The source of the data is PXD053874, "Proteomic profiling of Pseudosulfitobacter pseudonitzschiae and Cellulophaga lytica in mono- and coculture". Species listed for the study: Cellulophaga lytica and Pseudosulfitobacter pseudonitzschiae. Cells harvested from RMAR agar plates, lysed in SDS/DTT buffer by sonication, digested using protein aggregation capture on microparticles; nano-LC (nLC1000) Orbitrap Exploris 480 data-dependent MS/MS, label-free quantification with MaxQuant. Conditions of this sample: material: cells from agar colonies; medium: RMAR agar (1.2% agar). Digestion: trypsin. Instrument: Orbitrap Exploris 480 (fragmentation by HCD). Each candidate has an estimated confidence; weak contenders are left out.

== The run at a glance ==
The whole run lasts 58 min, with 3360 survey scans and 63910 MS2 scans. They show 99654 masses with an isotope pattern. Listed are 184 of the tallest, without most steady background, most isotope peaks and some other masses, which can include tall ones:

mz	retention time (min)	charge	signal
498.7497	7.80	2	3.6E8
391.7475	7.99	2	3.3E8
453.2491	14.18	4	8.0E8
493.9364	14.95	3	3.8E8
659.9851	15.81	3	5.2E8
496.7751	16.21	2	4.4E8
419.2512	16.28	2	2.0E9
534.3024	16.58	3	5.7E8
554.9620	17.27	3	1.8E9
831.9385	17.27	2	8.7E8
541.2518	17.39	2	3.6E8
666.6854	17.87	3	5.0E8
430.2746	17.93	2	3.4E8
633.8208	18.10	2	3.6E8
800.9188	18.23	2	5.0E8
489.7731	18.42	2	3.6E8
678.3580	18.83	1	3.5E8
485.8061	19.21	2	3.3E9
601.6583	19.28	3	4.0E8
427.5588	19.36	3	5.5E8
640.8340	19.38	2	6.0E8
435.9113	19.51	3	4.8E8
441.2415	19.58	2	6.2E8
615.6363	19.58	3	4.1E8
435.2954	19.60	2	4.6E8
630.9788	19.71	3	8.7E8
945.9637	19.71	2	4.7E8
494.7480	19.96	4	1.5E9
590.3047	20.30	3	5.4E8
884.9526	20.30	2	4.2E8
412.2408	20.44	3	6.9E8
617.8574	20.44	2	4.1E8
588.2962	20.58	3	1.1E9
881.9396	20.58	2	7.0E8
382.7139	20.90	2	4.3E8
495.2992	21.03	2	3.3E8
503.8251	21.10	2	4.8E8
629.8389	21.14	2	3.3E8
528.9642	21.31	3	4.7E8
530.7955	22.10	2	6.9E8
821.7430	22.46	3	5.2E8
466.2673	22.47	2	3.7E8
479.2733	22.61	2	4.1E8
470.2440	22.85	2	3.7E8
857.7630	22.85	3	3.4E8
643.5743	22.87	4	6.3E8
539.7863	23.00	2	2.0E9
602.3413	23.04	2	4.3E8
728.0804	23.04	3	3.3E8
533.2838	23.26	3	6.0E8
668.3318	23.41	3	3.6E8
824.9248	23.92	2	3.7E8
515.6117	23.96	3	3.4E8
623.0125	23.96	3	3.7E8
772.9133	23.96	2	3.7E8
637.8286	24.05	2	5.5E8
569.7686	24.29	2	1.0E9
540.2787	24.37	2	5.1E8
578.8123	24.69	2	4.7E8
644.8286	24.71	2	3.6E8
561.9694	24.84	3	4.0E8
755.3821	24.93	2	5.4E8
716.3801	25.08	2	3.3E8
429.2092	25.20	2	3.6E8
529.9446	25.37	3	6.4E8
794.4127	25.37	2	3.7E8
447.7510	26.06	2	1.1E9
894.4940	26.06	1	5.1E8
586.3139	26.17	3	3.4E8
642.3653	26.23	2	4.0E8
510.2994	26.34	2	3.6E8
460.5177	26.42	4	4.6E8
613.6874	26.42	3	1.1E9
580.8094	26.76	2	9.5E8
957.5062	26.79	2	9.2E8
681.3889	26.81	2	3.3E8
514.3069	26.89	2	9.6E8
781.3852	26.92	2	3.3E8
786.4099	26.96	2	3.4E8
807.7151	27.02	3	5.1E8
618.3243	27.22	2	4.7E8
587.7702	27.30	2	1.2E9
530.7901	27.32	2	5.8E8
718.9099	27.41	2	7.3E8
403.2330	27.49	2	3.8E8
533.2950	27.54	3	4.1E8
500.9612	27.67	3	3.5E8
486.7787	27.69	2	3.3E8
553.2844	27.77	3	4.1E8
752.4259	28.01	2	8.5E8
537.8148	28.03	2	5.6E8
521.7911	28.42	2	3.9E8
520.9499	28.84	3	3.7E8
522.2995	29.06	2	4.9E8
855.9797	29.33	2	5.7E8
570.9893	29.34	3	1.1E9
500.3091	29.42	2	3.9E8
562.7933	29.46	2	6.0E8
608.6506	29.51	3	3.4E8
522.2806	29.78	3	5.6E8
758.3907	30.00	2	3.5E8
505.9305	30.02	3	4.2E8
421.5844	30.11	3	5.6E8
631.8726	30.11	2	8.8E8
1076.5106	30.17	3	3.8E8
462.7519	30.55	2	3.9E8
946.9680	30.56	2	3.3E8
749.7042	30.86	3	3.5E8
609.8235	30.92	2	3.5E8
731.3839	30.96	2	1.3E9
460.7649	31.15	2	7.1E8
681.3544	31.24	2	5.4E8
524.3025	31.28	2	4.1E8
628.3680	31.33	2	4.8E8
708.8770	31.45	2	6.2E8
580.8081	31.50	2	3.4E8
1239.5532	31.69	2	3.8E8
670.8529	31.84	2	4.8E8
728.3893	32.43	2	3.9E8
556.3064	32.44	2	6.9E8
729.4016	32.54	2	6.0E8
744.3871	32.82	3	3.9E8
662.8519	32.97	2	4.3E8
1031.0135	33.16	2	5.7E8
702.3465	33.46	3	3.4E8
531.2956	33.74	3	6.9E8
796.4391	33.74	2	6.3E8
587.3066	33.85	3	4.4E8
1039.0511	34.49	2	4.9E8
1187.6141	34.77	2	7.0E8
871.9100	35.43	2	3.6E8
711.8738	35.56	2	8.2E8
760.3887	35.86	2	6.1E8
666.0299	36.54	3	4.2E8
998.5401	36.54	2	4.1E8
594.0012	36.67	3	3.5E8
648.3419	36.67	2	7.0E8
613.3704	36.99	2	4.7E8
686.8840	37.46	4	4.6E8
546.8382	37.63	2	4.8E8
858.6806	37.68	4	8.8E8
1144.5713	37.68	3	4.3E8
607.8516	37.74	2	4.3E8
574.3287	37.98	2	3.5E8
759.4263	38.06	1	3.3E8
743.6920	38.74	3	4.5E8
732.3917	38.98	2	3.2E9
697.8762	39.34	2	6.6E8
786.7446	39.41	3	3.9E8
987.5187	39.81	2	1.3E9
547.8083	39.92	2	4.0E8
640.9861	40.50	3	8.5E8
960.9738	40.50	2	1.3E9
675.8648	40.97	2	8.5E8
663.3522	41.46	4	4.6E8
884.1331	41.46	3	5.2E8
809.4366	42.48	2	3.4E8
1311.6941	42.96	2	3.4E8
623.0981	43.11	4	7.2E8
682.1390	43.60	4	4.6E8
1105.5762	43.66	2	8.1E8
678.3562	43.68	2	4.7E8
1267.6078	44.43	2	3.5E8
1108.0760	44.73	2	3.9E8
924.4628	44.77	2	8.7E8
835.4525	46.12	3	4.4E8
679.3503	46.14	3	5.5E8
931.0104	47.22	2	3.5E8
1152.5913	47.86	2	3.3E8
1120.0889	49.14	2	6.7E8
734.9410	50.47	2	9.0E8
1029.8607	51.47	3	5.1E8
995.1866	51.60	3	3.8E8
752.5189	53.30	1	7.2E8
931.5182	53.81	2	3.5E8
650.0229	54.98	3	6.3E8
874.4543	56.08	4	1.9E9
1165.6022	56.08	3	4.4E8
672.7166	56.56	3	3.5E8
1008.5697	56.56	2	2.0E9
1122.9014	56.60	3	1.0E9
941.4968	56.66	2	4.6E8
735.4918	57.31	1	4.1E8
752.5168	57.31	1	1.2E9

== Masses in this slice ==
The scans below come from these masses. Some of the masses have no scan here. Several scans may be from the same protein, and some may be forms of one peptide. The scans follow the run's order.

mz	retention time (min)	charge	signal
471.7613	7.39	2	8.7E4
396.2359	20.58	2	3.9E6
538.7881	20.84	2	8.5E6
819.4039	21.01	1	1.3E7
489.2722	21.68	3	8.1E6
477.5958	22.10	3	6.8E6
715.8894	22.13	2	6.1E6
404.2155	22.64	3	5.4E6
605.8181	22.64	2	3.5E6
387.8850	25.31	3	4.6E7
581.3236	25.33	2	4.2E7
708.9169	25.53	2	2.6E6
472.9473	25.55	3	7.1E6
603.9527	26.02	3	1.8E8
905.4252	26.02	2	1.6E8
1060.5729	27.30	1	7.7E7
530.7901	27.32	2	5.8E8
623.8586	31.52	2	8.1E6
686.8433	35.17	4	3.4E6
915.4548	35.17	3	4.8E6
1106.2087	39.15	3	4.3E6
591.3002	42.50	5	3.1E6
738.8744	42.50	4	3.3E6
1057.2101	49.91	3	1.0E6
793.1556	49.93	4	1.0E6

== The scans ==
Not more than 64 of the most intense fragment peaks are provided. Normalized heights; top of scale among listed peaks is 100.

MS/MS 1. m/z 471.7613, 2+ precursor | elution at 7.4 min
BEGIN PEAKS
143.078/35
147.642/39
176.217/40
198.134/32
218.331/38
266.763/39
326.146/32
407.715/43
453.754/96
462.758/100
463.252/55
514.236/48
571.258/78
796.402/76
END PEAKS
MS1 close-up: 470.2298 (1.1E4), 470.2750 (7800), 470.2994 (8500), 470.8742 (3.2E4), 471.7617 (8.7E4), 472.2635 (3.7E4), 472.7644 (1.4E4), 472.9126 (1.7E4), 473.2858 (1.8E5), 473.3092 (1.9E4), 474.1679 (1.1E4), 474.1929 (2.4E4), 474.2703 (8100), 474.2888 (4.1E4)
Suggested sequence: GGRNEGPKK
Estimated probability: 70%
Identified fragments:
326.146 b7-NH3(2+)
462.758 parent-H2O(2+)
463.252 parent-NH3(2+)
514.236 b5
571.258 b6
796.402 b8

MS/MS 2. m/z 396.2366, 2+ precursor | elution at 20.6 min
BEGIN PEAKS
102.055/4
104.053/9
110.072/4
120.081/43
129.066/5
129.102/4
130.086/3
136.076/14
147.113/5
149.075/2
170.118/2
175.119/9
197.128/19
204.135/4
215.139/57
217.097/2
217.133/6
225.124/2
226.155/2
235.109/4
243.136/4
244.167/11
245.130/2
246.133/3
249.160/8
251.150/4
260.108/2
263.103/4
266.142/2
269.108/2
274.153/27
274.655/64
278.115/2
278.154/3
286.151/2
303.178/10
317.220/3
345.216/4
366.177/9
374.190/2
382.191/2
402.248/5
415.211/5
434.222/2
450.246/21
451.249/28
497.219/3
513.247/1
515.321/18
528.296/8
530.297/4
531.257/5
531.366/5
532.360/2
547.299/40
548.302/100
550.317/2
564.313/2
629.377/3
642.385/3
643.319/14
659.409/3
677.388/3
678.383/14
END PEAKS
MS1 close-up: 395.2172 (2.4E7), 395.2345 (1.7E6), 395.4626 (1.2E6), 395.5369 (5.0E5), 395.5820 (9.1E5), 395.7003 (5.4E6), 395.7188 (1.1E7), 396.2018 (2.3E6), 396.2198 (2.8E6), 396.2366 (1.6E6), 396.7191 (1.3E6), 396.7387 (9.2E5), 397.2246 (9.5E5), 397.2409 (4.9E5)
Suggested sequence: IYGITPK
Estimated probability: 95%
Identified fragments:
129.102 y1-H2O
130.086 y1-NH3
136.076 imm. Y
147.113 y1
226.155 y2-H2O
244.167 y2
249.160 a2
345.216 y3
515.321 y5
530.297 b5-H2O
548.302 b5
678.383 y6

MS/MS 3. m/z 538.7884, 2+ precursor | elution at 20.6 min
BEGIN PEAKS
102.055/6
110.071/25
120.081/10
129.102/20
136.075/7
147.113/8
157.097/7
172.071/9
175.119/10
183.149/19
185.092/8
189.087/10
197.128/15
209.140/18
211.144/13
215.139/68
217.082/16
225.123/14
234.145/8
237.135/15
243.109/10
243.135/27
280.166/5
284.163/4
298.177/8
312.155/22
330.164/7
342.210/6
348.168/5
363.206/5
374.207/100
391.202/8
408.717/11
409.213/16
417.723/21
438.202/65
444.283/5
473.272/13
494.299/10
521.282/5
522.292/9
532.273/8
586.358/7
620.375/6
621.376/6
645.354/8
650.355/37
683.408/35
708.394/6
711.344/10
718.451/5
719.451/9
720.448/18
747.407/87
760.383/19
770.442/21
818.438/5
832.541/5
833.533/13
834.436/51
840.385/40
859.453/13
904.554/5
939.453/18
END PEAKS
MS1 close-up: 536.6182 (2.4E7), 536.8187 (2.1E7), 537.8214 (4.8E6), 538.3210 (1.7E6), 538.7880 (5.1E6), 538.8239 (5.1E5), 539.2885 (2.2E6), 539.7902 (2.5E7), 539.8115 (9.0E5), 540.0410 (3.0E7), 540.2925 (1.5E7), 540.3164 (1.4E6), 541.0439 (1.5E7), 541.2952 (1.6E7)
Suggested sequence: ELSPLVGM[Oxidation]SK
Estimated probability: 99%
Identified fragments:
102.055 a1
129.102 y1-H2O
147.113 y1
157.097 internal VG
183.149 internal PL-CO
185.092 internal SP
211.144 internal PL
215.139 a2
225.123 b2-H2O
234.145 y2
243.135 b2
280.166 internal LSP-H2O
298.177 internal LSP
312.155 b3-H2O
330.164 b3
342.210 y7-CH4SO(2+)
374.207 y7(2+)
408.717 y8-H2O(2+)
409.213 b4-H2O
417.723 y8(2+)
438.202 y4
473.272 y5-CH4SO
522.292 b5-H2O
586.358 y6-CH4SO
650.355 y6
683.408 y7-CH4SO
747.407 y7
770.442 y8-CH4SO
834.436 y8

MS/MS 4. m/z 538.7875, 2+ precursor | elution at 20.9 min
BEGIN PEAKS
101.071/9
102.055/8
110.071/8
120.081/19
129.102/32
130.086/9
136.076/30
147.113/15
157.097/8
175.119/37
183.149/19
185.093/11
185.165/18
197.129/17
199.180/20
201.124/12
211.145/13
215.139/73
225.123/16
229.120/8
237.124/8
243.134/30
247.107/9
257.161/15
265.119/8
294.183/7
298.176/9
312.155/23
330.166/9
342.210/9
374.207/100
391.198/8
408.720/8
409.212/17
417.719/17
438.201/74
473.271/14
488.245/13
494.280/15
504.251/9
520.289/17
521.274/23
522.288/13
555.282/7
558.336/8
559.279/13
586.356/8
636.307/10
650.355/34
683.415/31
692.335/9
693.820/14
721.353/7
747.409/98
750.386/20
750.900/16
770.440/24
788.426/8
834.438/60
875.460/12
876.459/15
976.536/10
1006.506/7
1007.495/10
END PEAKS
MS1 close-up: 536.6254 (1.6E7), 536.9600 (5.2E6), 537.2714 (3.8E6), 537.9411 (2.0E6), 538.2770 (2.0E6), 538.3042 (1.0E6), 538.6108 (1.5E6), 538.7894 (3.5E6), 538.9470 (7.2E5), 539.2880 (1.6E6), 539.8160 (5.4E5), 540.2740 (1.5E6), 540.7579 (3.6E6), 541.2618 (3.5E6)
Same precursor as scan 3 and at about the same time. The peaks in common include scan 3's b3, y1, y4, y6, y7, y7(2+), y8 and y8(2+).
Suggested sequence: ELSPLVGM[Oxidation]SK
Estimated probability: 98%
Identified fragments:
102.055 a1
129.102 y1-H2O
130.086 y1-NH3
147.113 y1
157.097 internal VG
183.149 internal PL-CO
185.093 internal SP
201.124 internal LS
211.145 internal PL
215.139 a2
225.123 b2-H2O
243.134 b2
298.176 internal LSP
312.155 b3-H2O
330.166 b3
342.210 y7-CH4SO(2+)
374.207 y7(2+)
408.720 y8-H2O(2+)
409.212 b4-H2O
417.719 y8(2+)
438.201 y4
473.271 y5-CH4SO
522.288 b5-H2O
586.356 y6-CH4SO
650.355 y6
747.409 y7
770.440 y8-CH4SO
834.438 y8

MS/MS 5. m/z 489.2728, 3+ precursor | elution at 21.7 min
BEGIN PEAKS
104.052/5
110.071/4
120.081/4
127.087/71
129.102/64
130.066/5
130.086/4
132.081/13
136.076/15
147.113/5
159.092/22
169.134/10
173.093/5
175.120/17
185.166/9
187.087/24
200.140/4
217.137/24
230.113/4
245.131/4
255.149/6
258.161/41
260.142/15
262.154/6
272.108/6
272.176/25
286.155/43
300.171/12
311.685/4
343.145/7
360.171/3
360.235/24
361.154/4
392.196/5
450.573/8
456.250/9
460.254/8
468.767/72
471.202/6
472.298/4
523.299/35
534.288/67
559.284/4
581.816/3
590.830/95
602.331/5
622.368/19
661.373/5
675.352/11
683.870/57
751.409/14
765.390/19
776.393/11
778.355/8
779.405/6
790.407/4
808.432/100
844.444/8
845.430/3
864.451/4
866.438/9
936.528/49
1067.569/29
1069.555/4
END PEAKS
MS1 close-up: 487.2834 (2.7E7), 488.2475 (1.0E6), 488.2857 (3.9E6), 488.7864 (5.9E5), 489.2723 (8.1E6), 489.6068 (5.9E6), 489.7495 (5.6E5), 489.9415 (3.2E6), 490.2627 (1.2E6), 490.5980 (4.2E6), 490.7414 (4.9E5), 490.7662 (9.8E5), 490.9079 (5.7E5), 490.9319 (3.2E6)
Suggested sequence: VWIMKGEVYGKR
Estimated probability: 99%
Identified fragments:
104.052 imm. M
136.076 imm. Y
159.092 imm. W
175.120 y1
217.137 internal IM-CO
245.131 internal IM
258.161 a2
260.142 internal MK
262.154 y4(2+)
272.176 internal WI-CO
286.155 b2
300.171 internal WI
311.685 y5(2+)
360.235 y3
456.250 y11(3+)
460.254 y8-NH3(2+)
468.767 y8(2+)
523.299 y4
534.288 y9(2+)
590.830 y10(2+)
622.368 y5
675.352 y11-NH3(2+)
683.870 y11(2+)
751.409 y6
808.432 y7
844.444 b7
936.528 y8
1067.569 y9

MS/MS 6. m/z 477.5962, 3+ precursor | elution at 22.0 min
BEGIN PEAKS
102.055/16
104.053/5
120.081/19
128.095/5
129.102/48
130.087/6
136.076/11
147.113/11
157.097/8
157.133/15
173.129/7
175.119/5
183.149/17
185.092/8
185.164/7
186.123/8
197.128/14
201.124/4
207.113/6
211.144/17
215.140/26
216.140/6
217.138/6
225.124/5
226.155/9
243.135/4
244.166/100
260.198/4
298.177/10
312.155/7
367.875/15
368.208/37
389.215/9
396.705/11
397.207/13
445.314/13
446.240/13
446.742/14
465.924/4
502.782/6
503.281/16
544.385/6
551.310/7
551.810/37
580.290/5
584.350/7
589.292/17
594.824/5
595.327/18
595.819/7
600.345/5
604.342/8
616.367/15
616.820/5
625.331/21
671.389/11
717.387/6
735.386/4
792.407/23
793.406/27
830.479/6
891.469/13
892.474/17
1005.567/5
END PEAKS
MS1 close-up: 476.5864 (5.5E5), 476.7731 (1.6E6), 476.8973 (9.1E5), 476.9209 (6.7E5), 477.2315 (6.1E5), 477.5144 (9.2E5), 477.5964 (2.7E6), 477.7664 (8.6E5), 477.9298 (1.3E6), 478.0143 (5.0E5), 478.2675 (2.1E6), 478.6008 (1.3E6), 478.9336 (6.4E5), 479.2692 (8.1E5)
Compared with scan 3, the neutral mass is about 354.20 Da heavier. The peaks in common include that scan's b2 and y1. Moved by the same mass, divided by the ion's charge: that scan's y4 to 792.407 (y8 here), y7(2+) to 551.310 (y11(2+) here), y8(2+) to 594.824 (y12(2+) here).
Suggested sequence: ELSPLVGMSKGQGK
Estimated probability: 99%
Identified fragments:
102.055 a1
104.053 imm. M
129.102 y1-H2O
130.087 y1-NH3
147.113 y1
186.123 y2-H2O
215.140 a2
225.124 b2-H2O
243.135 b2
298.177 internal LSP
312.155 b3-H2O
367.875 y11(3+)
389.215 y4
396.705 y8(2+)
446.240 y9(2+)
446.742 y9(2+) 13C
502.782 y10(2+)
551.310 y11(2+)
594.824 y12(2+)
604.342 y6
735.386 y7
792.407 y8
891.469 y9

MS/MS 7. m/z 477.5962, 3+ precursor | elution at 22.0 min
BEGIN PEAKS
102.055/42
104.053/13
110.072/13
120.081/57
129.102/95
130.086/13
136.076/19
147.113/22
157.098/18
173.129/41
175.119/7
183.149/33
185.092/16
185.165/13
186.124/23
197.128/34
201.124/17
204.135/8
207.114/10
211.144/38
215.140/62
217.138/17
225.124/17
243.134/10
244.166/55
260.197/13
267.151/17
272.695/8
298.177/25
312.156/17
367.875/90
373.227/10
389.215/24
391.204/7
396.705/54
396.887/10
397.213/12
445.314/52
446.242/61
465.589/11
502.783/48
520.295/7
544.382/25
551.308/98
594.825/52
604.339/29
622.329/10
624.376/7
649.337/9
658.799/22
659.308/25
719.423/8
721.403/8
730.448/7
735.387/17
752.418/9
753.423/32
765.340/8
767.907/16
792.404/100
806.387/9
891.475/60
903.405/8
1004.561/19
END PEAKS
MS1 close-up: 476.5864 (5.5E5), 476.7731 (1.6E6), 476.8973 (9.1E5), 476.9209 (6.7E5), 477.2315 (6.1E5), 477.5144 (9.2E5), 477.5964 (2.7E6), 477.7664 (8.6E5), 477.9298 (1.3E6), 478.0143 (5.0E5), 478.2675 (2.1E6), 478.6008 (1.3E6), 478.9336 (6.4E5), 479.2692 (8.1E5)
Same precursor as scan 6 and at about the same time. Recurring here: that scan's y8, y8(2+), y9, y9(2+), y10(2+), y11(2+), y11(3+) and y12(2+).
Suggested sequence: ELSPLVGMSKGQGK
Estimated probability: 99%
Identified fragments:
102.055 a1
104.053 imm. M
129.102 y1-H2O
130.086 y1-NH3
147.113 y1
157.098 internal VG
173.129 internal LS-CO
183.149 internal PL-CO
185.092 internal SP
186.124 y2-H2O
201.124 internal LS
204.135 y2
211.144 internal PL
215.140 a2
225.124 b2-H2O
243.134 b2
298.177 internal LSP
312.156 b3-H2O
367.875 y11(3+)
389.215 y4
396.705 y8(2+)
396.887 y12(3+)
446.242 y9(2+)
502.783 y10(2+)
551.308 y11(2+)
594.825 y12(2+)
604.339 y6
735.387 y7
792.404 y8
891.475 y9
1004.561 y10

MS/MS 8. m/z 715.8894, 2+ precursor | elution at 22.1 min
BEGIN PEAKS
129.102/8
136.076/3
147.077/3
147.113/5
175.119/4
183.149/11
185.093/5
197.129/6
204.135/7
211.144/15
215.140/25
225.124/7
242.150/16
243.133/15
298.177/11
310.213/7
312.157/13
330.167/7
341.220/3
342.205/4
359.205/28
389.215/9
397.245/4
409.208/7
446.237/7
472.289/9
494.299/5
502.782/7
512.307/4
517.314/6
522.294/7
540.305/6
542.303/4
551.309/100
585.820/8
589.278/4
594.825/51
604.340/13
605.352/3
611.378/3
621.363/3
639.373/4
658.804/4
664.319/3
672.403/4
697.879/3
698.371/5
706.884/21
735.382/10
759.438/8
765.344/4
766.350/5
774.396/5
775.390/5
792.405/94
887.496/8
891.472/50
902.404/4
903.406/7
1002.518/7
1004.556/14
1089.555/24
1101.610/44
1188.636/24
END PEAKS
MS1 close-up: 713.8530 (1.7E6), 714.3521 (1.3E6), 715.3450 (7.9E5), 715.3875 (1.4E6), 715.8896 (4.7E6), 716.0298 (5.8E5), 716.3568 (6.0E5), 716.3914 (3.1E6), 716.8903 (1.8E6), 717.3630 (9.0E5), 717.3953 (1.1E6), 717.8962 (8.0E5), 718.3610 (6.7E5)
The same neutral mass as scan 6, at another charge and at about the same time. The peaks in common include that scan's y6, y7, y8, y9, y9(2+), y10(2+), y11(2+) and y12(2+).
Suggested sequence: ELSPLVGMSKGQGK
Estimated probability: 99%
Identified fragments:
129.102 y1-H2O
147.113 y1
183.149 internal PL-CO
185.093 internal SP
204.135 y2
211.144 internal PL
215.140 a2
225.124 b2-H2O
243.133 b2
298.177 internal LSP
310.213 internal PLV
312.157 b3-H2O
330.167 b3
389.215 y4
397.245 internal SPLV
409.208 b4-H2O
446.237 y9(2+)
502.782 y10(2+)
512.307 a5
517.314 y5
522.294 b5-H2O
540.305 b5
542.303 y11-H2O(2+)
551.309 y11(2+)
585.820 y12-H2O(2+)
594.825 y12(2+)
604.340 y6
611.378 a6
621.363 b6-H2O
639.373 b6
706.884 parent-H2O(2+)
735.382 y7
774.396 y8-H2O
792.405 y8
891.472 y9
1004.556 y10
1101.610 y11
1188.636 y12

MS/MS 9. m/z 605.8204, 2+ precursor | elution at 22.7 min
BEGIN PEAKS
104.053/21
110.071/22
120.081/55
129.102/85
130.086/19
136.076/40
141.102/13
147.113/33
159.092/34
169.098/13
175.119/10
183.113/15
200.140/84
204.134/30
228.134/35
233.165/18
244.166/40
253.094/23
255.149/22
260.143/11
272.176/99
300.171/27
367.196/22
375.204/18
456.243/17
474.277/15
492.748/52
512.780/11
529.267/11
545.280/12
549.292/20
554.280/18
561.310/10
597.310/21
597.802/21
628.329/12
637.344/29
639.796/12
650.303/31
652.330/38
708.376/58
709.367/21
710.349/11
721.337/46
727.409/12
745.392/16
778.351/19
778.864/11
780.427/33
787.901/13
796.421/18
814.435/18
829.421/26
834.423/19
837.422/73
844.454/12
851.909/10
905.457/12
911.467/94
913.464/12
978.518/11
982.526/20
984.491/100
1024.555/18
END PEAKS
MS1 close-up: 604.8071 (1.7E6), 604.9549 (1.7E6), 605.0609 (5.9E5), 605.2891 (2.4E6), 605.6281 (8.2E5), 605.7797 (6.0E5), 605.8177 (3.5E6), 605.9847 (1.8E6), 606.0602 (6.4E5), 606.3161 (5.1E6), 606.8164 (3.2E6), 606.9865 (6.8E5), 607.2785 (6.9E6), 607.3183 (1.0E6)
Suggested sequence: WIMKGEVYGK
Estimated probability: 99%
Identified fragments:
104.053 imm. M
129.102 y1-H2O
130.086 y1-NH3
136.076 imm. Y
147.113 y1
159.092 imm. W
204.134 y2
272.176 a2
300.171 b2
367.196 y3
512.780 y9(2+)
597.310 parent-NH3(2+)
652.330 y6
780.427 y7
911.467 y8
1024.555 y9

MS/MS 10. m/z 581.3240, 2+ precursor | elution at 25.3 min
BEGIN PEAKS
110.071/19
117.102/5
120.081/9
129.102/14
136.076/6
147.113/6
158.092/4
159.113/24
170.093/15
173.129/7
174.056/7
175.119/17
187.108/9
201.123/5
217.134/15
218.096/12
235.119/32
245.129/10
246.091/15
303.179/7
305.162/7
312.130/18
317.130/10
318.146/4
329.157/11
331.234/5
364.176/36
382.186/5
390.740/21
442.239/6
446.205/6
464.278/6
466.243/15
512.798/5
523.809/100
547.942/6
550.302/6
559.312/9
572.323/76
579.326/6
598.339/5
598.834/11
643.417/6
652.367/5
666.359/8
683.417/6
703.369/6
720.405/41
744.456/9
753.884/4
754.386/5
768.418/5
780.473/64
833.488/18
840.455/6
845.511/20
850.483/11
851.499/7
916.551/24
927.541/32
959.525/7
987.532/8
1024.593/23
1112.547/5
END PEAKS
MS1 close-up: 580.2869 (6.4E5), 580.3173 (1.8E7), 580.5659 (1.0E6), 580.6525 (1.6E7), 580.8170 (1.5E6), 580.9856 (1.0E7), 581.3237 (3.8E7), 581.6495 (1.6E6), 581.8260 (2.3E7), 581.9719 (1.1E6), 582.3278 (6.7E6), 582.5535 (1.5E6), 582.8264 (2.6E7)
Suggested sequence: DGRIPLSTFR
Estimated probability: 99%
Identified fragments:
120.081 imm. F
158.092 y1-NH3
175.119 y1
303.179 y5-H2O(2+)
305.162 y2-NH3
312.130 b3-NH3
329.157 b3
442.239 b4
523.809 y9(2+)
572.323 parent-H2O(2+)
652.367 b6
703.369 y6-NH3
720.405 y6
833.488 y7
840.455 b8
959.525 a9
987.532 b9

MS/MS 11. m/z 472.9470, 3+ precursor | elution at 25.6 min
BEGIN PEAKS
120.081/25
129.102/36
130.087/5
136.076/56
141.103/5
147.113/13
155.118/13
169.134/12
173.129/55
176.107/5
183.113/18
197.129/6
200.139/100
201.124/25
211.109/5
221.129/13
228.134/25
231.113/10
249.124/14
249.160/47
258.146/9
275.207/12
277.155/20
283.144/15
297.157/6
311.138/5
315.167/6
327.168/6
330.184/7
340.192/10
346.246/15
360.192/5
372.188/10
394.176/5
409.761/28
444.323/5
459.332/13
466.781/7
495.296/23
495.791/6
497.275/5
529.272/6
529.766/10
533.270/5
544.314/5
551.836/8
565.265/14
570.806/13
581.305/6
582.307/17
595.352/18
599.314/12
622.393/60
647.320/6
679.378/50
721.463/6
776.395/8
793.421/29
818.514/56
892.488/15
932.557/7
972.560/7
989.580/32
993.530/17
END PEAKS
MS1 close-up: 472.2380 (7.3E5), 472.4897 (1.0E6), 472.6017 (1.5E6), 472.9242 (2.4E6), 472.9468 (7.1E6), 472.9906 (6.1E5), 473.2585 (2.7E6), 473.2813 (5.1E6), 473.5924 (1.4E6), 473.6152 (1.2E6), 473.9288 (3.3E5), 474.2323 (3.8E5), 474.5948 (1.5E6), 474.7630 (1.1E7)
Suggested sequence: NLSLGNPVYIAKK
Estimated probability: 99%
Identified fragments:
129.102 y1-H2O
130.087 y1-NH3
136.076 imm. Y
147.113 y1
169.134 internal PV-CO
173.129 internal LS-CO
183.113 internal LS-H2O
197.129 internal PV
200.139 a2
201.124 internal LS
211.109 b2-NH3
228.134 b2
249.160 internal YI-CO
258.146 internal SLG
275.207 y2
277.155 internal YI
297.157 b3-H2O
315.167 b3
346.246 y3
360.192 internal PVY
372.188 internal SLGN
409.761 y7(2+)
459.332 y4
466.781 y8(2+)
495.296 y9(2+)
544.314 internal PVYIA
551.836 y10(2+)
581.305 b6-H2O
595.352 y11(2+)
599.314 b6
622.393 y5
721.463 y6
818.514 y7
932.557 y8
972.560 y9-NH3
989.580 y9

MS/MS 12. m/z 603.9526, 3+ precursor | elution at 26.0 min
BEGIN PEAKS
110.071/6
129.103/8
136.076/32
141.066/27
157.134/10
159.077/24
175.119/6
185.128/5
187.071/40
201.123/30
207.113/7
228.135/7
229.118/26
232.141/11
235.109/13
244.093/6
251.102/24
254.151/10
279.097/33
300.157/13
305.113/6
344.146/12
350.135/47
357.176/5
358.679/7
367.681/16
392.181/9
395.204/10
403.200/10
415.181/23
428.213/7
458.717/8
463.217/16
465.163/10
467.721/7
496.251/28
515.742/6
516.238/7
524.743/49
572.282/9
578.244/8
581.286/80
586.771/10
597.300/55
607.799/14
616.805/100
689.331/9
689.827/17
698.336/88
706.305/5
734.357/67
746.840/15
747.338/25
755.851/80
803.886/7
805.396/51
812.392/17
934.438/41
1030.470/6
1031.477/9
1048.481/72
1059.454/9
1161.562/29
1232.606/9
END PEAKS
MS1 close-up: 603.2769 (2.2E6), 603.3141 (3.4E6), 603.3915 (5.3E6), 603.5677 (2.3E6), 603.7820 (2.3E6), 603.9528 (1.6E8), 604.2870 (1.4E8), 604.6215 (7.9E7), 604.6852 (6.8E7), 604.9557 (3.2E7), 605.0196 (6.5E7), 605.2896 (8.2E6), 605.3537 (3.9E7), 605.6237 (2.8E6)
Suggested sequence: ADIDYALNEAHTTYGR
Estimated probability: 99%
Identified fragments:
110.071 imm. H
136.076 imm. Y
157.134 internal AL-CO
159.077 a2
175.119 y1
185.128 internal AL
187.071 b2
201.123 internal DI-CO
207.113 internal YA-CO
228.135 internal LN
229.118 internal DI
232.141 y2
235.109 internal YA
244.093 internal NE
251.102 internal DY-CO
279.097 internal DY
300.157 b3
344.146 internal DID
350.135 internal DYA
357.176 internal LNE
358.679 y6-H2O(2+)
367.681 y6(2+)
392.181 internal IDY
395.204 y3
403.200 y7(2+)
415.181 b4
428.213 internal ALNE
458.717 y8-H2O(2+)
463.217 internal IDYA
467.721 y8(2+)
496.251 y4
515.742 y9-H2O(2+)
524.743 y9(2+)
572.282 y10-H2O(2+)
578.244 b5
581.286 y10(2+)
597.300 y5
607.799 y11-H2O(2+)
616.805 y11(2+)
689.331 y12-H2O(2+)
689.827 y12-NH3(2+)
698.336 y12(2+)
734.357 y6
746.840 y13-H2O(2+)
747.338 y13-NH3(2+)
755.851 y13(2+)
803.886 y14-NH3(2+)
805.396 y7
812.392 y14(2+)
934.438 y8
1030.470 y9-H2O
1048.481 y9
1059.454 b10-NH3
1161.562 y10
1232.606 y11

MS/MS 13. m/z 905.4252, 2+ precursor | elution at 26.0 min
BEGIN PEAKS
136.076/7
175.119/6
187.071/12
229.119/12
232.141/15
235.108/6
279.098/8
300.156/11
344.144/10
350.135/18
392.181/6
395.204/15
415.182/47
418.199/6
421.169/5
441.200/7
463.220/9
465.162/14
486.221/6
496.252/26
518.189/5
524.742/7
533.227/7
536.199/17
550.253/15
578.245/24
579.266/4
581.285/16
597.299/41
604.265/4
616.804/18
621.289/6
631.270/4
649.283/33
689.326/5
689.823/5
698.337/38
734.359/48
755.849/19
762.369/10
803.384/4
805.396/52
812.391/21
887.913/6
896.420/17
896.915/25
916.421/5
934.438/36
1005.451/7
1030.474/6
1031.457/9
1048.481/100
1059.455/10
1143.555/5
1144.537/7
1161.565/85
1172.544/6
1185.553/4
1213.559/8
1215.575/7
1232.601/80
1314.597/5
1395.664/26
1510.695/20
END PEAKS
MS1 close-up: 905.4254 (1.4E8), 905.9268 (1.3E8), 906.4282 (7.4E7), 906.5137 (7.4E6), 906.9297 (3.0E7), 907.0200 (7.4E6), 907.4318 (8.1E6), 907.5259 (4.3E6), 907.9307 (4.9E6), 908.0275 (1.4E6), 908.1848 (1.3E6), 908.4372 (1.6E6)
Same neutral mass as scan 12, in a different charge state and at about the same time. The peaks in common include that scan's y9(2+), y10, y10(2+), y11, y11(2+), y12(2+), y13(2+) and y14(2+).
Suggested sequence: ADIDYALNEAHTTYGR
Estimated probability: 99%
Identified fragments:
136.076 imm. Y
175.119 y1
187.071 b2
229.119 internal DI
232.141 y2
235.108 internal YA
279.098 internal DY
300.156 b3
344.144 internal DID
350.135 internal DYA
392.181 internal IDY
395.204 y3
415.182 b4
463.220 internal IDYA
496.252 y4
524.742 y9(2+)
550.253 a5
578.245 b5
581.285 y10(2+)
597.299 y5
616.804 y11(2+)
621.289 a6
631.270 b6-H2O
649.283 b6
689.326 y12-H2O(2+)
689.823 y12-NH3(2+)
698.337 y12(2+)
734.359 y6
755.849 y13(2+)
762.369 b7
803.384 y14-H2O(2+)
805.396 y7
812.391 y14(2+)
896.420 parent-H2O(2+)
896.915 parent-NH3(2+)
916.421 y8-H2O
934.438 y8
1005.451 b9
1030.474 y9-H2O
1031.457 y9-NH3
1048.481 y9
1059.455 b10-NH3
1143.555 y10-H2O
1144.537 y10-NH3
1161.565 y10
1185.553 a11
1213.559 b11
1215.575 y11-NH3
1232.601 y11
1314.597 b12
1395.664 y12
1510.695 y13

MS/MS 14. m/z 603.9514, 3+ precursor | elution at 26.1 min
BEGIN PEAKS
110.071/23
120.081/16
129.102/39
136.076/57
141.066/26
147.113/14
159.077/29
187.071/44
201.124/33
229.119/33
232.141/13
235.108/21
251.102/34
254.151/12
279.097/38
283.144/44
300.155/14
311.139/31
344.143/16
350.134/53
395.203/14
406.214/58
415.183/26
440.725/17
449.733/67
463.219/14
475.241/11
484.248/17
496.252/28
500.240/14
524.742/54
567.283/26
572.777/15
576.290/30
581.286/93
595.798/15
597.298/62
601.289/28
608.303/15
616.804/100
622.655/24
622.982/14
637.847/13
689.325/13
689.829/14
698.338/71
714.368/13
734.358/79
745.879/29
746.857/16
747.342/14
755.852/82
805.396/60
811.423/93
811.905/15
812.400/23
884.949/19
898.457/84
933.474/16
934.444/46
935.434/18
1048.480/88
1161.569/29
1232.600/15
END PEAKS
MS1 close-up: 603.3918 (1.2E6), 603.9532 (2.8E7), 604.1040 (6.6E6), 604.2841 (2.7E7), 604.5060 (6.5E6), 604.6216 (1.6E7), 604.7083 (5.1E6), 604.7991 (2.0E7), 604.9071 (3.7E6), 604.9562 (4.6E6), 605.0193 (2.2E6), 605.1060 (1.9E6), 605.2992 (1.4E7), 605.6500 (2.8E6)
Same neutral mass as scan 13, at another charge and at about the same time. The peaks in common include scan 13's y9(2+), y10, y10(2+), y11, y11(2+), y12(2+), y13(2+) and y14(2+).
Suggested sequence: ADIDYALNEAHTTYGR
Estimated probability: 99%
Identified fragments:
110.071 imm. H
136.076 imm. Y
159.077 a2
187.071 b2
201.124 internal DI-CO
229.119 internal DI
232.141 y2
235.108 internal YA
251.102 internal DY-CO
279.097 internal DY
300.155 b3
344.143 internal DID
350.134 internal DYA
395.203 y3
415.183 b4
463.219 internal IDYA
496.252 y4
524.742 y9(2+)
572.777 y10-NH3(2+)
581.286 y10(2+)
597.298 y5
616.804 y11(2+)
689.325 y12-H2O(2+)
689.829 y12-NH3(2+)
698.338 y12(2+)
734.358 y6
747.342 y13-NH3(2+)
755.852 y13(2+)
805.396 y7
812.400 y14(2+)
934.444 y8
1048.480 y9
1161.569 y10
1232.600 y11
Probable co-eluting peptide: YFSPLTHMGR/2 at m/z 604.80, with b2 311.139, y4 500.240, y5 601.289, y6 714.368, y7 811.423, y8 898.457

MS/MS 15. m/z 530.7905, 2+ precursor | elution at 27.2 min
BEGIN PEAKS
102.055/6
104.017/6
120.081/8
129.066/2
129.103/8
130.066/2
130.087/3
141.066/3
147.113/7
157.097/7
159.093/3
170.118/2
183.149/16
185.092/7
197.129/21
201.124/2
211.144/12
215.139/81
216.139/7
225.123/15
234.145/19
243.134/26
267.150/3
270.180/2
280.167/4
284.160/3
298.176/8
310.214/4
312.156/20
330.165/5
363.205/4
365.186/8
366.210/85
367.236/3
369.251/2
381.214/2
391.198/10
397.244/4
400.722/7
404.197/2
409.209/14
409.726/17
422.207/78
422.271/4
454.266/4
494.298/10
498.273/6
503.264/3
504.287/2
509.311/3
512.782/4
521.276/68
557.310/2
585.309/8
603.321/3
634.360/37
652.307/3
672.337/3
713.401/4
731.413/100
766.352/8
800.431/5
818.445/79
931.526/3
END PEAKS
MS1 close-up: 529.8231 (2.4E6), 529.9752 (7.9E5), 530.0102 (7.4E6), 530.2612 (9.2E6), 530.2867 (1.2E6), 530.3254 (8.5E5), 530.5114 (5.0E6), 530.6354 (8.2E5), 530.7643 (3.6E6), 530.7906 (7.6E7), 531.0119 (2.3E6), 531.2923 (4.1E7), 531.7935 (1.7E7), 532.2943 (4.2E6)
Compared with scan 4, the neutral mass is about 15.99 Da lighter. Recurring here: scan 4's b2, b3 and y1. Moved by the same mass, divided by the ion's charge: scan 4's y4 to 422.207, y6 to 634.360, y7 to 731.413, y7(2+) to 366.210, y8 to 818.445.
Suggested sequence: ELSPLVGMSK
Estimated probability: 99%
Identified fragments:
102.055 a1
129.103 y1-H2O
130.087 y1-NH3
147.113 y1
157.097 internal VG
183.149 internal PL-CO
185.092 internal SP
201.124 internal LS
211.144 internal PL
215.139 a2
225.123 b2-H2O
234.145 y2
243.134 b2
270.180 internal LVG
280.167 internal LSP-H2O
298.176 internal LSP
310.214 internal PLV
312.156 b3-H2O
330.165 b3
365.186 y3
366.210 y7(2+)
367.236 internal PLVG
397.244 internal SPLV
400.722 y8-H2O(2+)
404.197 y4-H2O
409.209 b4-H2O
409.726 y8(2+)
422.207 y4
498.273 internal PLVGM
503.264 y5-H2O
521.276 y5
585.309 internal PLVGMS
634.360 y6
713.401 y7-H2O
731.413 y7
800.431 y8-H2O
818.445 y8
931.526 y9

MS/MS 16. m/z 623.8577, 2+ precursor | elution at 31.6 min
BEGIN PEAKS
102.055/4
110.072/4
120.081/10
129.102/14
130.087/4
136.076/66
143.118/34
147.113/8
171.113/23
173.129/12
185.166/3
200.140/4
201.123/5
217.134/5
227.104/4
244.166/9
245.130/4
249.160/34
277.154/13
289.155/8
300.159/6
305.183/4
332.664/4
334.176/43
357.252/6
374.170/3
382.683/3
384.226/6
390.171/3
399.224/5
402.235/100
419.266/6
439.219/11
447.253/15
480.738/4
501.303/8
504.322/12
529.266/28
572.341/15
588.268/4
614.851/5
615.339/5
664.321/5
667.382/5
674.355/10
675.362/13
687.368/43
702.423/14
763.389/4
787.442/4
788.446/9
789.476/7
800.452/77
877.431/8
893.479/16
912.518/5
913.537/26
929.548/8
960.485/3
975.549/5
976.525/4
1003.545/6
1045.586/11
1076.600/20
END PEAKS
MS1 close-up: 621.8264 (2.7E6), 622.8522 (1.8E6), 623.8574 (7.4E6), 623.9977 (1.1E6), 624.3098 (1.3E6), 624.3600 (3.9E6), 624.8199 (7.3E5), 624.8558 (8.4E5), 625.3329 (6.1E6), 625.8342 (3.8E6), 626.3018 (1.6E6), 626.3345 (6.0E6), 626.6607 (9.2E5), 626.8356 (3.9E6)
Suggested sequence: AVYILDAVPSAK
Estimated probability: 99%
Identified fragments:
129.102 y1-H2O
130.087 y1-NH3
136.076 imm. Y
143.118 a2
147.113 y1
171.113 b2
200.140 y2-H2O
201.123 y2-NH3
249.160 internal YI-CO
277.154 internal YI
305.183 y3
334.176 b3
384.226 y4-H2O
399.224 internal LDAV
402.235 y4
501.303 y5
572.341 y6
614.851 parent-H2O(2+)
615.339 parent-NH3(2+)
687.368 y7
800.452 y8
913.537 y9
1076.600 y10
Probable co-eluting peptide: IHFHEVNVPEYPLFK/3 at m/z 623.66, with y4 504.322, b5 664.321, y5 667.382, b6 763.389, b7 877.431, y7 893.479

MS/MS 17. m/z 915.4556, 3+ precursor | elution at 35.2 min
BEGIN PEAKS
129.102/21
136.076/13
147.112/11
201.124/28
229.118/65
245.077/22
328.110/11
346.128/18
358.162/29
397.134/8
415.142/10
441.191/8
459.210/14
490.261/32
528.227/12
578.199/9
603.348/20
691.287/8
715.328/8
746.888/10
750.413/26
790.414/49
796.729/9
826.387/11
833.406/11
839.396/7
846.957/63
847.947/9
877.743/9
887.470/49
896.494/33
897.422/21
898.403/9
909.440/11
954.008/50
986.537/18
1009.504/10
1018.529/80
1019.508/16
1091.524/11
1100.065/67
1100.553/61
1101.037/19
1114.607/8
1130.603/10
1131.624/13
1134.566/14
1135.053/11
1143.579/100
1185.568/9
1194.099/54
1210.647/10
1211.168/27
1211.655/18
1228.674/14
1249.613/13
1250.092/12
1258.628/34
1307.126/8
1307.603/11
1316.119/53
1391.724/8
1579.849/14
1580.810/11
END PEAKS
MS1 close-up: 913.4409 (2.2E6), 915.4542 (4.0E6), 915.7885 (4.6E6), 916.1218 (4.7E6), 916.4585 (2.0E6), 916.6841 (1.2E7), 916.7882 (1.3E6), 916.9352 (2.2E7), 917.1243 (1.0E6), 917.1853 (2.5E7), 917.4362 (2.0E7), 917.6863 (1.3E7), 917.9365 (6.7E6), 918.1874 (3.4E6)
Suggested sequence: IDETSYEDVLSTYNKVHFIGSGAAK
Estimated probability: 99%
Identified fragments:
129.102 y1-H2O
136.076 imm. Y
147.112 y1
201.124 a2
229.118 b2
245.077 internal DE
346.128 internal DET
358.162 b3
441.191 b4-H2O
459.210 b4
490.261 y6
528.227 b5-H2O
603.348 y7
691.287 b6-H2O
746.888 y14(2+)
750.413 y8
790.414 y15(2+)
846.957 y16(2+)
887.470 y9
896.494 y17(2+)
909.440 parent-H2O(3+)
954.008 y18(2+)
986.537 y10
1009.504 y19-H2O(2+)
1018.529 y19(2+)
1091.524 y20-NH3(2+)
1100.065 y20(2+)
1134.566 y21-H2O(2+)
1135.053 y21-NH3(2+)
1143.579 y21(2+)
1185.568 y22-NH3(2+)
1194.099 y22(2+)
1210.647 y12-H2O
1211.655 y12-NH3
1228.674 y12
1249.613 y23-H2O(2+)
1250.092 y23-NH3(2+)
1258.628 y23(2+)
1307.126 y24-H2O(2+)
1307.603 y24-NH3(2+)
1316.119 y24(2+)
1391.724 y13
1579.849 y15

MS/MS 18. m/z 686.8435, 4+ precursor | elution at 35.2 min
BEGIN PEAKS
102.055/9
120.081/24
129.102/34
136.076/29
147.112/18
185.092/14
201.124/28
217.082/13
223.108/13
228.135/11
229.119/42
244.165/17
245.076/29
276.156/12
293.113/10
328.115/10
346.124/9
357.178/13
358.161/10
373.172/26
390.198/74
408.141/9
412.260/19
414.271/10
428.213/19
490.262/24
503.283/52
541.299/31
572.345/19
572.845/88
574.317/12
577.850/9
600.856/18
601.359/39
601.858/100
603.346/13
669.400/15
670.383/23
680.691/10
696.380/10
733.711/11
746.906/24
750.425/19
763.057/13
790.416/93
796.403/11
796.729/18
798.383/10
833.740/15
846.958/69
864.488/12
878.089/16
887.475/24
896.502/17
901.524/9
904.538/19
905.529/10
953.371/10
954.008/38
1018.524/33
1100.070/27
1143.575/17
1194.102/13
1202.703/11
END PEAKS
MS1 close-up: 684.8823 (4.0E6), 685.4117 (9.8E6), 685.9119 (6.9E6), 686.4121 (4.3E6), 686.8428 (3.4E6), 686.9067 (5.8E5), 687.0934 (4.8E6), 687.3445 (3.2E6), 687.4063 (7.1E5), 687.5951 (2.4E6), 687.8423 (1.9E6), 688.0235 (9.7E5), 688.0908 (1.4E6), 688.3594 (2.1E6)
The same neutral mass as scan 17, in a different charge state and at about the same time. Recurring here: that scan's y15(2+), y16(2+), y17(2+), y18(2+), y19(2+), y20(2+), y21(2+) and y22(2+).
Suggested sequence: IDETSYEDVLSTYNKVHFIGSGAAK
Estimated probability: 99%
Identified fragments:
102.055 imm. E
120.081 imm. F
129.102 y1-H2O
136.076 imm. Y
147.112 y1
201.124 a2
217.082 internal DE-CO
229.119 b2
245.076 internal DE
293.113 internal YE
328.115 internal DET-H2O
346.124 internal DET
358.161 b3
408.141 internal YED
490.262 y6
603.346 y7
696.380 y13(2+)
733.711 y20(3+)
746.906 y14(2+)
750.425 y8
790.416 y15(2+)
796.403 y22(3+)
846.958 y16(2+)
887.475 y9
896.502 y17(2+)
953.371 b8
954.008 y18(2+)
1018.524 y19(2+)
1100.070 y20(2+)
1143.575 y21(2+)
1194.102 y22(2+)

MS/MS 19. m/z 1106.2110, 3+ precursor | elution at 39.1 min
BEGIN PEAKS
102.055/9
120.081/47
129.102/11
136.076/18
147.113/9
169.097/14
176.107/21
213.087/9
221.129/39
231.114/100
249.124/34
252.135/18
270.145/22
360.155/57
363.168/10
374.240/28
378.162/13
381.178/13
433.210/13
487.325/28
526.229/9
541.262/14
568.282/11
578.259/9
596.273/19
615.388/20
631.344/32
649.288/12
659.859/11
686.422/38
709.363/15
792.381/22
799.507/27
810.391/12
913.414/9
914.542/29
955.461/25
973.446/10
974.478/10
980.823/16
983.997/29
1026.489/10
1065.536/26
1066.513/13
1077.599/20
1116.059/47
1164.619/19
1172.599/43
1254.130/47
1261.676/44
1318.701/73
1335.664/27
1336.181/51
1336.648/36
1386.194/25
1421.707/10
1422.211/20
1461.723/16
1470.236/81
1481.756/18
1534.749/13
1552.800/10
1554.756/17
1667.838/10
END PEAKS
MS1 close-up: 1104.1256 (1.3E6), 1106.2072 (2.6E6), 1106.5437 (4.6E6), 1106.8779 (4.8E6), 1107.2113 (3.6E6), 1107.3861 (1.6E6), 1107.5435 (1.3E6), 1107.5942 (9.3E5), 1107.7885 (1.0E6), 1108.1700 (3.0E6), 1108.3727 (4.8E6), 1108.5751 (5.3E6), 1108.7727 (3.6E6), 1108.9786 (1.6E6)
Suggested sequence: FTEPATYYLTYGNKDAYGPSYDIAQLNIK
Estimated probability: 99%
Identified fragments:
102.055 imm. E
120.081 imm. F
129.102 y1-H2O
136.076 imm. Y
147.113 y1
169.097 internal PA
221.129 a2
231.114 b2-H2O
249.124 b2
252.135 internal PAT-H2O
270.145 internal PAT
360.155 b3-H2O
374.240 y3
378.162 b3
433.210 internal PATY
487.325 y4
596.273 internal PATYY
615.388 y5
631.344 y11(2+)
659.859 y12(2+)
686.422 y6
709.363 internal PATYYL
799.507 y7
914.542 y8
973.446 b8
983.997 y18(2+)
1065.536 y19(2+)
1077.599 y9
1116.059 y20(2+)
1164.619 y10
1172.599 y21(2+)
1254.130 y22(2+)
1261.676 y11
1318.701 y12
1335.664 y23(2+)
1386.194 y24(2+)
1421.707 y25(2+)
1422.211 y25(2+) 13C
1461.723 y26-NH3(2+)
1470.236 y26(2+)
1481.756 y13
1534.749 y27(2+)
1552.800 y14
1667.838 y15

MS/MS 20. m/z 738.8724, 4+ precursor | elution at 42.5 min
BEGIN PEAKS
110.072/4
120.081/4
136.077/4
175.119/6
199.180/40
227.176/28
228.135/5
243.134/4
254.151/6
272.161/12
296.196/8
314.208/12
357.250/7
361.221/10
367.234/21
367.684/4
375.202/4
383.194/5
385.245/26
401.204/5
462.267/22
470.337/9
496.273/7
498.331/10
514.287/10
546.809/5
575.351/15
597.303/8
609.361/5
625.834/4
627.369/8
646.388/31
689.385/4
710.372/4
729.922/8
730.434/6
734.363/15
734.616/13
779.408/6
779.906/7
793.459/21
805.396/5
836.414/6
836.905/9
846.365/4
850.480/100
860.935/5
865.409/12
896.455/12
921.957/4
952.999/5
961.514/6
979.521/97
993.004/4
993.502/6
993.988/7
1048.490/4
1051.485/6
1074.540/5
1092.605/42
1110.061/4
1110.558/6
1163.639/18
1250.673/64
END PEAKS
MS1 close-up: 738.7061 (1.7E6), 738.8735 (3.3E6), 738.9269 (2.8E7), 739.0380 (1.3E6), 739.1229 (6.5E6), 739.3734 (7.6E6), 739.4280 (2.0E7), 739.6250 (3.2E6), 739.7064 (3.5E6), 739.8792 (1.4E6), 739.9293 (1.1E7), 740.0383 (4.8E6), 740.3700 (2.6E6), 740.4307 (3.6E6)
Against scan 12, this peptide measures about 1142.62 Da heavier. Shared peaks include scan 12's y1, y5, y6, y6(2+), y7 and y9.
Suggested sequence: DGRIPLSTFRADIDYALNEAHTTYGR
Estimated probability: 90%
Identified fragments:
110.072 imm. H
120.081 imm. F
136.077 imm. Y
175.119 y1
367.684 y6(2+)
597.303 y5
734.363 y6
734.616 parent-NH3(4+)
779.408 b14(2+)
779.906 b14(2+) 13C
805.396 y7
860.935 b15(2+)
896.455 b16(2+)
952.999 b17(2+)
1048.490 y9
1074.540 b19(2+)
1110.061 b20(2+)
1110.558 b20(2+) 13C
Probable co-eluting peptide: LNFLGSALYIAAHPDDENTR/3 at m/z 739.70, with b2 228.135, b3 375.202, y7 846.365, b9 979.521, b10 1092.605

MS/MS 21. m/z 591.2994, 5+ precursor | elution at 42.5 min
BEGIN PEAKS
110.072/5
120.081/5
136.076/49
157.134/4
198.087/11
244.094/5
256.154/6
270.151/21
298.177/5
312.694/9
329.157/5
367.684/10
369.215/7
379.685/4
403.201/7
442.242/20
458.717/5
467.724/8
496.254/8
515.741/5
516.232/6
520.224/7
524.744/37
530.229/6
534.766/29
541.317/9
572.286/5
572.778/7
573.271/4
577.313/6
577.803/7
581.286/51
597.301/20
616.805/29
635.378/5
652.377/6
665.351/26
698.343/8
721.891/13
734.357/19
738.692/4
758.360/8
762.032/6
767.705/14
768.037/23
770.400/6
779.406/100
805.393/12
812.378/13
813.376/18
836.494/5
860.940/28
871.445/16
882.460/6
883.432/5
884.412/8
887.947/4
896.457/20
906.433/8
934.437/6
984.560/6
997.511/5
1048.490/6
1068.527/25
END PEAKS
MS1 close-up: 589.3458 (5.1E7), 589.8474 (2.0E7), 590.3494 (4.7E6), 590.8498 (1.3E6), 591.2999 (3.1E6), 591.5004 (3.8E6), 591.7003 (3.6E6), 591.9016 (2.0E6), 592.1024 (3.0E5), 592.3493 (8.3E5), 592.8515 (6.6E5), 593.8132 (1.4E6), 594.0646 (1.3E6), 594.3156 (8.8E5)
The same neutral mass as scan 20, at another charge and at about the same time. Shared peaks include that scan's b14(2+), b15(2+), b16(2+), y5, y6, y6(2+), y7 and y9.
Suggested sequence: DGRIPLSTFRADIDYALNEAHTTYGR
Estimated probability: 99%
Identified fragments:
110.072 imm. H
120.081 imm. F
136.076 imm. Y
244.094 internal NE
270.151 b5(2+)
298.177 internal PLS
329.157 b3
367.684 y6(2+)
403.201 y7(2+)
442.242 b4
458.717 y8-H2O(2+)
467.724 y8(2+)
496.254 y4
515.741 y9-H2O(2+)
516.232 y9-NH3(2+)
524.744 y9(2+)
572.286 y10-H2O(2+)
572.778 y10-NH3(2+)
581.286 y10(2+)
597.301 y5
616.805 y11(2+)
652.377 b6
665.351 b12(2+)
698.343 y12(2+)
721.891 b13(2+)
734.357 y6
738.692 y19(3+)
767.705 y20(3+)
768.037 y20(3+) 13C
770.400 b14-H2O(2+)
779.406 b14(2+)
805.393 y7
860.940 b15(2+)
887.947 b16-NH3(2+)
896.457 b16(2+)
934.437 y8
1048.490 y9

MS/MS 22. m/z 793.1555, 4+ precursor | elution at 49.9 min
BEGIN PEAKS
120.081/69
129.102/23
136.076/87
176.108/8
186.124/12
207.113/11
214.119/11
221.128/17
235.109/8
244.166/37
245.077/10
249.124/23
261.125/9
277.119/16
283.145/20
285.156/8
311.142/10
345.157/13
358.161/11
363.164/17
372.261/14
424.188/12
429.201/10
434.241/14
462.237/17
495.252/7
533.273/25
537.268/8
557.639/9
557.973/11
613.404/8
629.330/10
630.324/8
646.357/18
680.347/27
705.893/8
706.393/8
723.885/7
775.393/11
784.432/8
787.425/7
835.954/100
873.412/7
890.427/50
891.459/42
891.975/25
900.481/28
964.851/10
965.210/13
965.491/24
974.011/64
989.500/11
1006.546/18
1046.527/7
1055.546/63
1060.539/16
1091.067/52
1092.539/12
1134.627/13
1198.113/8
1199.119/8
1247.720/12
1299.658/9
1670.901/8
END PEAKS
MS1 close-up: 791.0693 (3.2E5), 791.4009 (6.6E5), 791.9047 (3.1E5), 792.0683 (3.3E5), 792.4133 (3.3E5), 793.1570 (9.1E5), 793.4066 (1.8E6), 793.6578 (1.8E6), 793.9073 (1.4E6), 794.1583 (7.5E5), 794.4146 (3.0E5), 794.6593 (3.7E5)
Suggested sequence: FTNVALEDVAYFEPYYLKDFMLQKPK
Estimated probability: 99%
Identified fragments:
120.081 imm. F
129.102 y1-H2O
136.076 imm. Y
186.124 internal NV-CO
207.113 internal AY-CO
214.119 internal NV
221.128 a2
235.109 internal AY
244.166 y2
245.077 internal ED
249.124 b2
261.125 internal PY
277.119 internal FE
283.145 internal YF-CO
285.156 internal NVA
311.142 internal YF
345.157 b3-H2O
358.161 internal LED
363.164 b3
372.261 y3
424.188 internal PYY
429.201 internal ALED
434.241 a4
462.237 b4
495.252 y8-NH3(2+)
533.273 b5
537.268 internal PYYL
557.639 y13(3+)
557.973 y13(3+) 13C
613.404 y5
629.330 b6-NH3
646.357 b6
705.893 y11(2+)
706.393 y11(2+) 13C
775.393 b7
787.425 y12(2+)
835.954 y13(2+)
873.412 b8-NH3
890.427 b8
891.459 y14-H2O(2+)
891.975 y14-NH3(2+)
900.481 y14(2+)
965.491 y15-NH3(2+)
974.011 y15(2+)
989.500 b9
1006.546 y8
1046.527 y16-H2O(2+)
1055.546 y16(2+)
1060.539 b10
1091.067 y17(2+)
1134.627 y9
1198.113 y19(2+)
1247.720 y10
1670.901 y13

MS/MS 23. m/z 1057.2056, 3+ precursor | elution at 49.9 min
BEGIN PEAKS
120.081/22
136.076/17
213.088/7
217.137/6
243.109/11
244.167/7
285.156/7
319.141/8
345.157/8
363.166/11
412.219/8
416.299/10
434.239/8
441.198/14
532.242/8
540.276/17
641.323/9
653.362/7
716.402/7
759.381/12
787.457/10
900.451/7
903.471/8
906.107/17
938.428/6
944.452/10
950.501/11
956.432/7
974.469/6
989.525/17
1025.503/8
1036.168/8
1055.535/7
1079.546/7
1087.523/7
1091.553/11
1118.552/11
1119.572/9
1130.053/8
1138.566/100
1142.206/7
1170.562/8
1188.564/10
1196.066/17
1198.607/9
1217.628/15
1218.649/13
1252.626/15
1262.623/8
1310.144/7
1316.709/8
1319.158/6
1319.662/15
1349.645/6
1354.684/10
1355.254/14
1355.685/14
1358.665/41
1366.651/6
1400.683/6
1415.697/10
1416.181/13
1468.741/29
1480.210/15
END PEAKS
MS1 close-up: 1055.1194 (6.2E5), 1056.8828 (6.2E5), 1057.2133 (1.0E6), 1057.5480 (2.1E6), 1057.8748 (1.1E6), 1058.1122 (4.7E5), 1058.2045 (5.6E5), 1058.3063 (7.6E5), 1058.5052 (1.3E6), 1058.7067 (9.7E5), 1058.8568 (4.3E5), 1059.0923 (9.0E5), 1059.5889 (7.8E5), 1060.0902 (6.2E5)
Same neutral mass as scan 22, in a different charge state and at about the same time. Recurring here: scan 22's b3, y2 and y16(2+).
Suggested sequence: FTNVALEDVAYFEPYYLKDFMLQKPK
Estimated probability: 60%
Identified fragments:
120.081 imm. F
136.076 imm. Y
244.167 y2
345.157 b3-H2O
363.166 b3
1055.535 y16(2+)
1262.623 y20(2+)
1310.144 y21-H2O(2+)
1319.158 y21(2+)
1319.662 y21(2+) 13C
1354.684 y22(2+)

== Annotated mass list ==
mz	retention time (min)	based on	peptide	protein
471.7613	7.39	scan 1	GGRNEGPKK (uncertain)	rpsC, if the peptide is right
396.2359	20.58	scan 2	IYGITPK	DUF3999 domain-containing protein (F0R9I6)
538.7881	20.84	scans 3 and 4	ELSPLVGM[Oxidation]SK	rpsC
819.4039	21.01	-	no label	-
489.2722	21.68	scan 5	VWIMKGEVYGKR	rpsC
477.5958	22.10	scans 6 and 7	ELSPLVGMSKGQGK	rpsC
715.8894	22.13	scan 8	ELSPLVGMSKGQGK	rpsC
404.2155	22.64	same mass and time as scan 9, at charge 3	WIMKGEVYGK	rpsC
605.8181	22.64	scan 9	WIMKGEVYGK	rpsC
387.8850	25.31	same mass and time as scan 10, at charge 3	DGRIPLSTFR	rpsC
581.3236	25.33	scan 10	DGRIPLSTFR	rpsC
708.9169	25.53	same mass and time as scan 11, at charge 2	NLSLGNPVYIAKK	DUF3999 domain-containing protein (F0R9I6)
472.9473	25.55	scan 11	NLSLGNPVYIAKK	DUF3999 domain-containing protein (F0R9I6)
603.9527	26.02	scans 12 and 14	ADIDYALNEAHTTYGR	rpsC
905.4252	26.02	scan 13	ADIDYALNEAHTTYGR	rpsC
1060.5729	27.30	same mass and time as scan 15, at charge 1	ELSPLVGMSK	rpsC
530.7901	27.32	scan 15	ELSPLVGMSK	rpsC
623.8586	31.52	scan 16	AVYILDAVPSAK	Universal protein YeaZ (F0RCM1)
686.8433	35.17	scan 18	IDETSYEDVLSTYNKVHFIGSGAAK	Universal protein YeaZ (F0RCM1)
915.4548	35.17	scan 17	IDETSYEDVLSTYNKVHFIGSGAAK	Universal protein YeaZ (F0RCM1)
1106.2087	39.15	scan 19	FTEPATYYLTYGNKDAYGPSYDIAQLNIK	DUF3999 domain-containing protein (F0R9I6)
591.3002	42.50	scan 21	DGRIPLSTFRADIDYALNEAHTTYGR	rpsC
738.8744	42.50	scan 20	DGRIPLSTFRADIDYALNEAHTTYGR	rpsC
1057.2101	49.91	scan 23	FTNVALEDVAYFEPYYLKDFMLQKPK (uncertain)	Universal protein YeaZ (F0RCM1), if the peptide is right
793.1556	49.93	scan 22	FTNVALEDVAYFEPYYLKDFMLQKPK	Universal protein YeaZ (F0RCM1)

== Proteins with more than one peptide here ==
- Scans 2, 11 and 19: 3 peptides of DUF3999 domain-containing protein (Celly_0473, F0R9I6). These scans cover residues 61-67, 326-354 and 361-373 of its 412 residues.
- Scans 3, 4, 5, 6, 7, 8, 9, 10, 12, 13, 14, 15, 20 and 21: 7 peptides of Small ribosomal subunit protein uS3 (rpsC, F0REZ8). These scans cover residues 169-194 and 199-224 of its 238 residues. Scan 1 may belong here too.
- Scans 16, 17, 18 and 22: 3 peptides of Universal protein YeaZ (Celly_1895, F0RCM1). These scans cover residues 144-168, 178-189 and 199-224 of its 227 residues. Scan 23 may belong here too.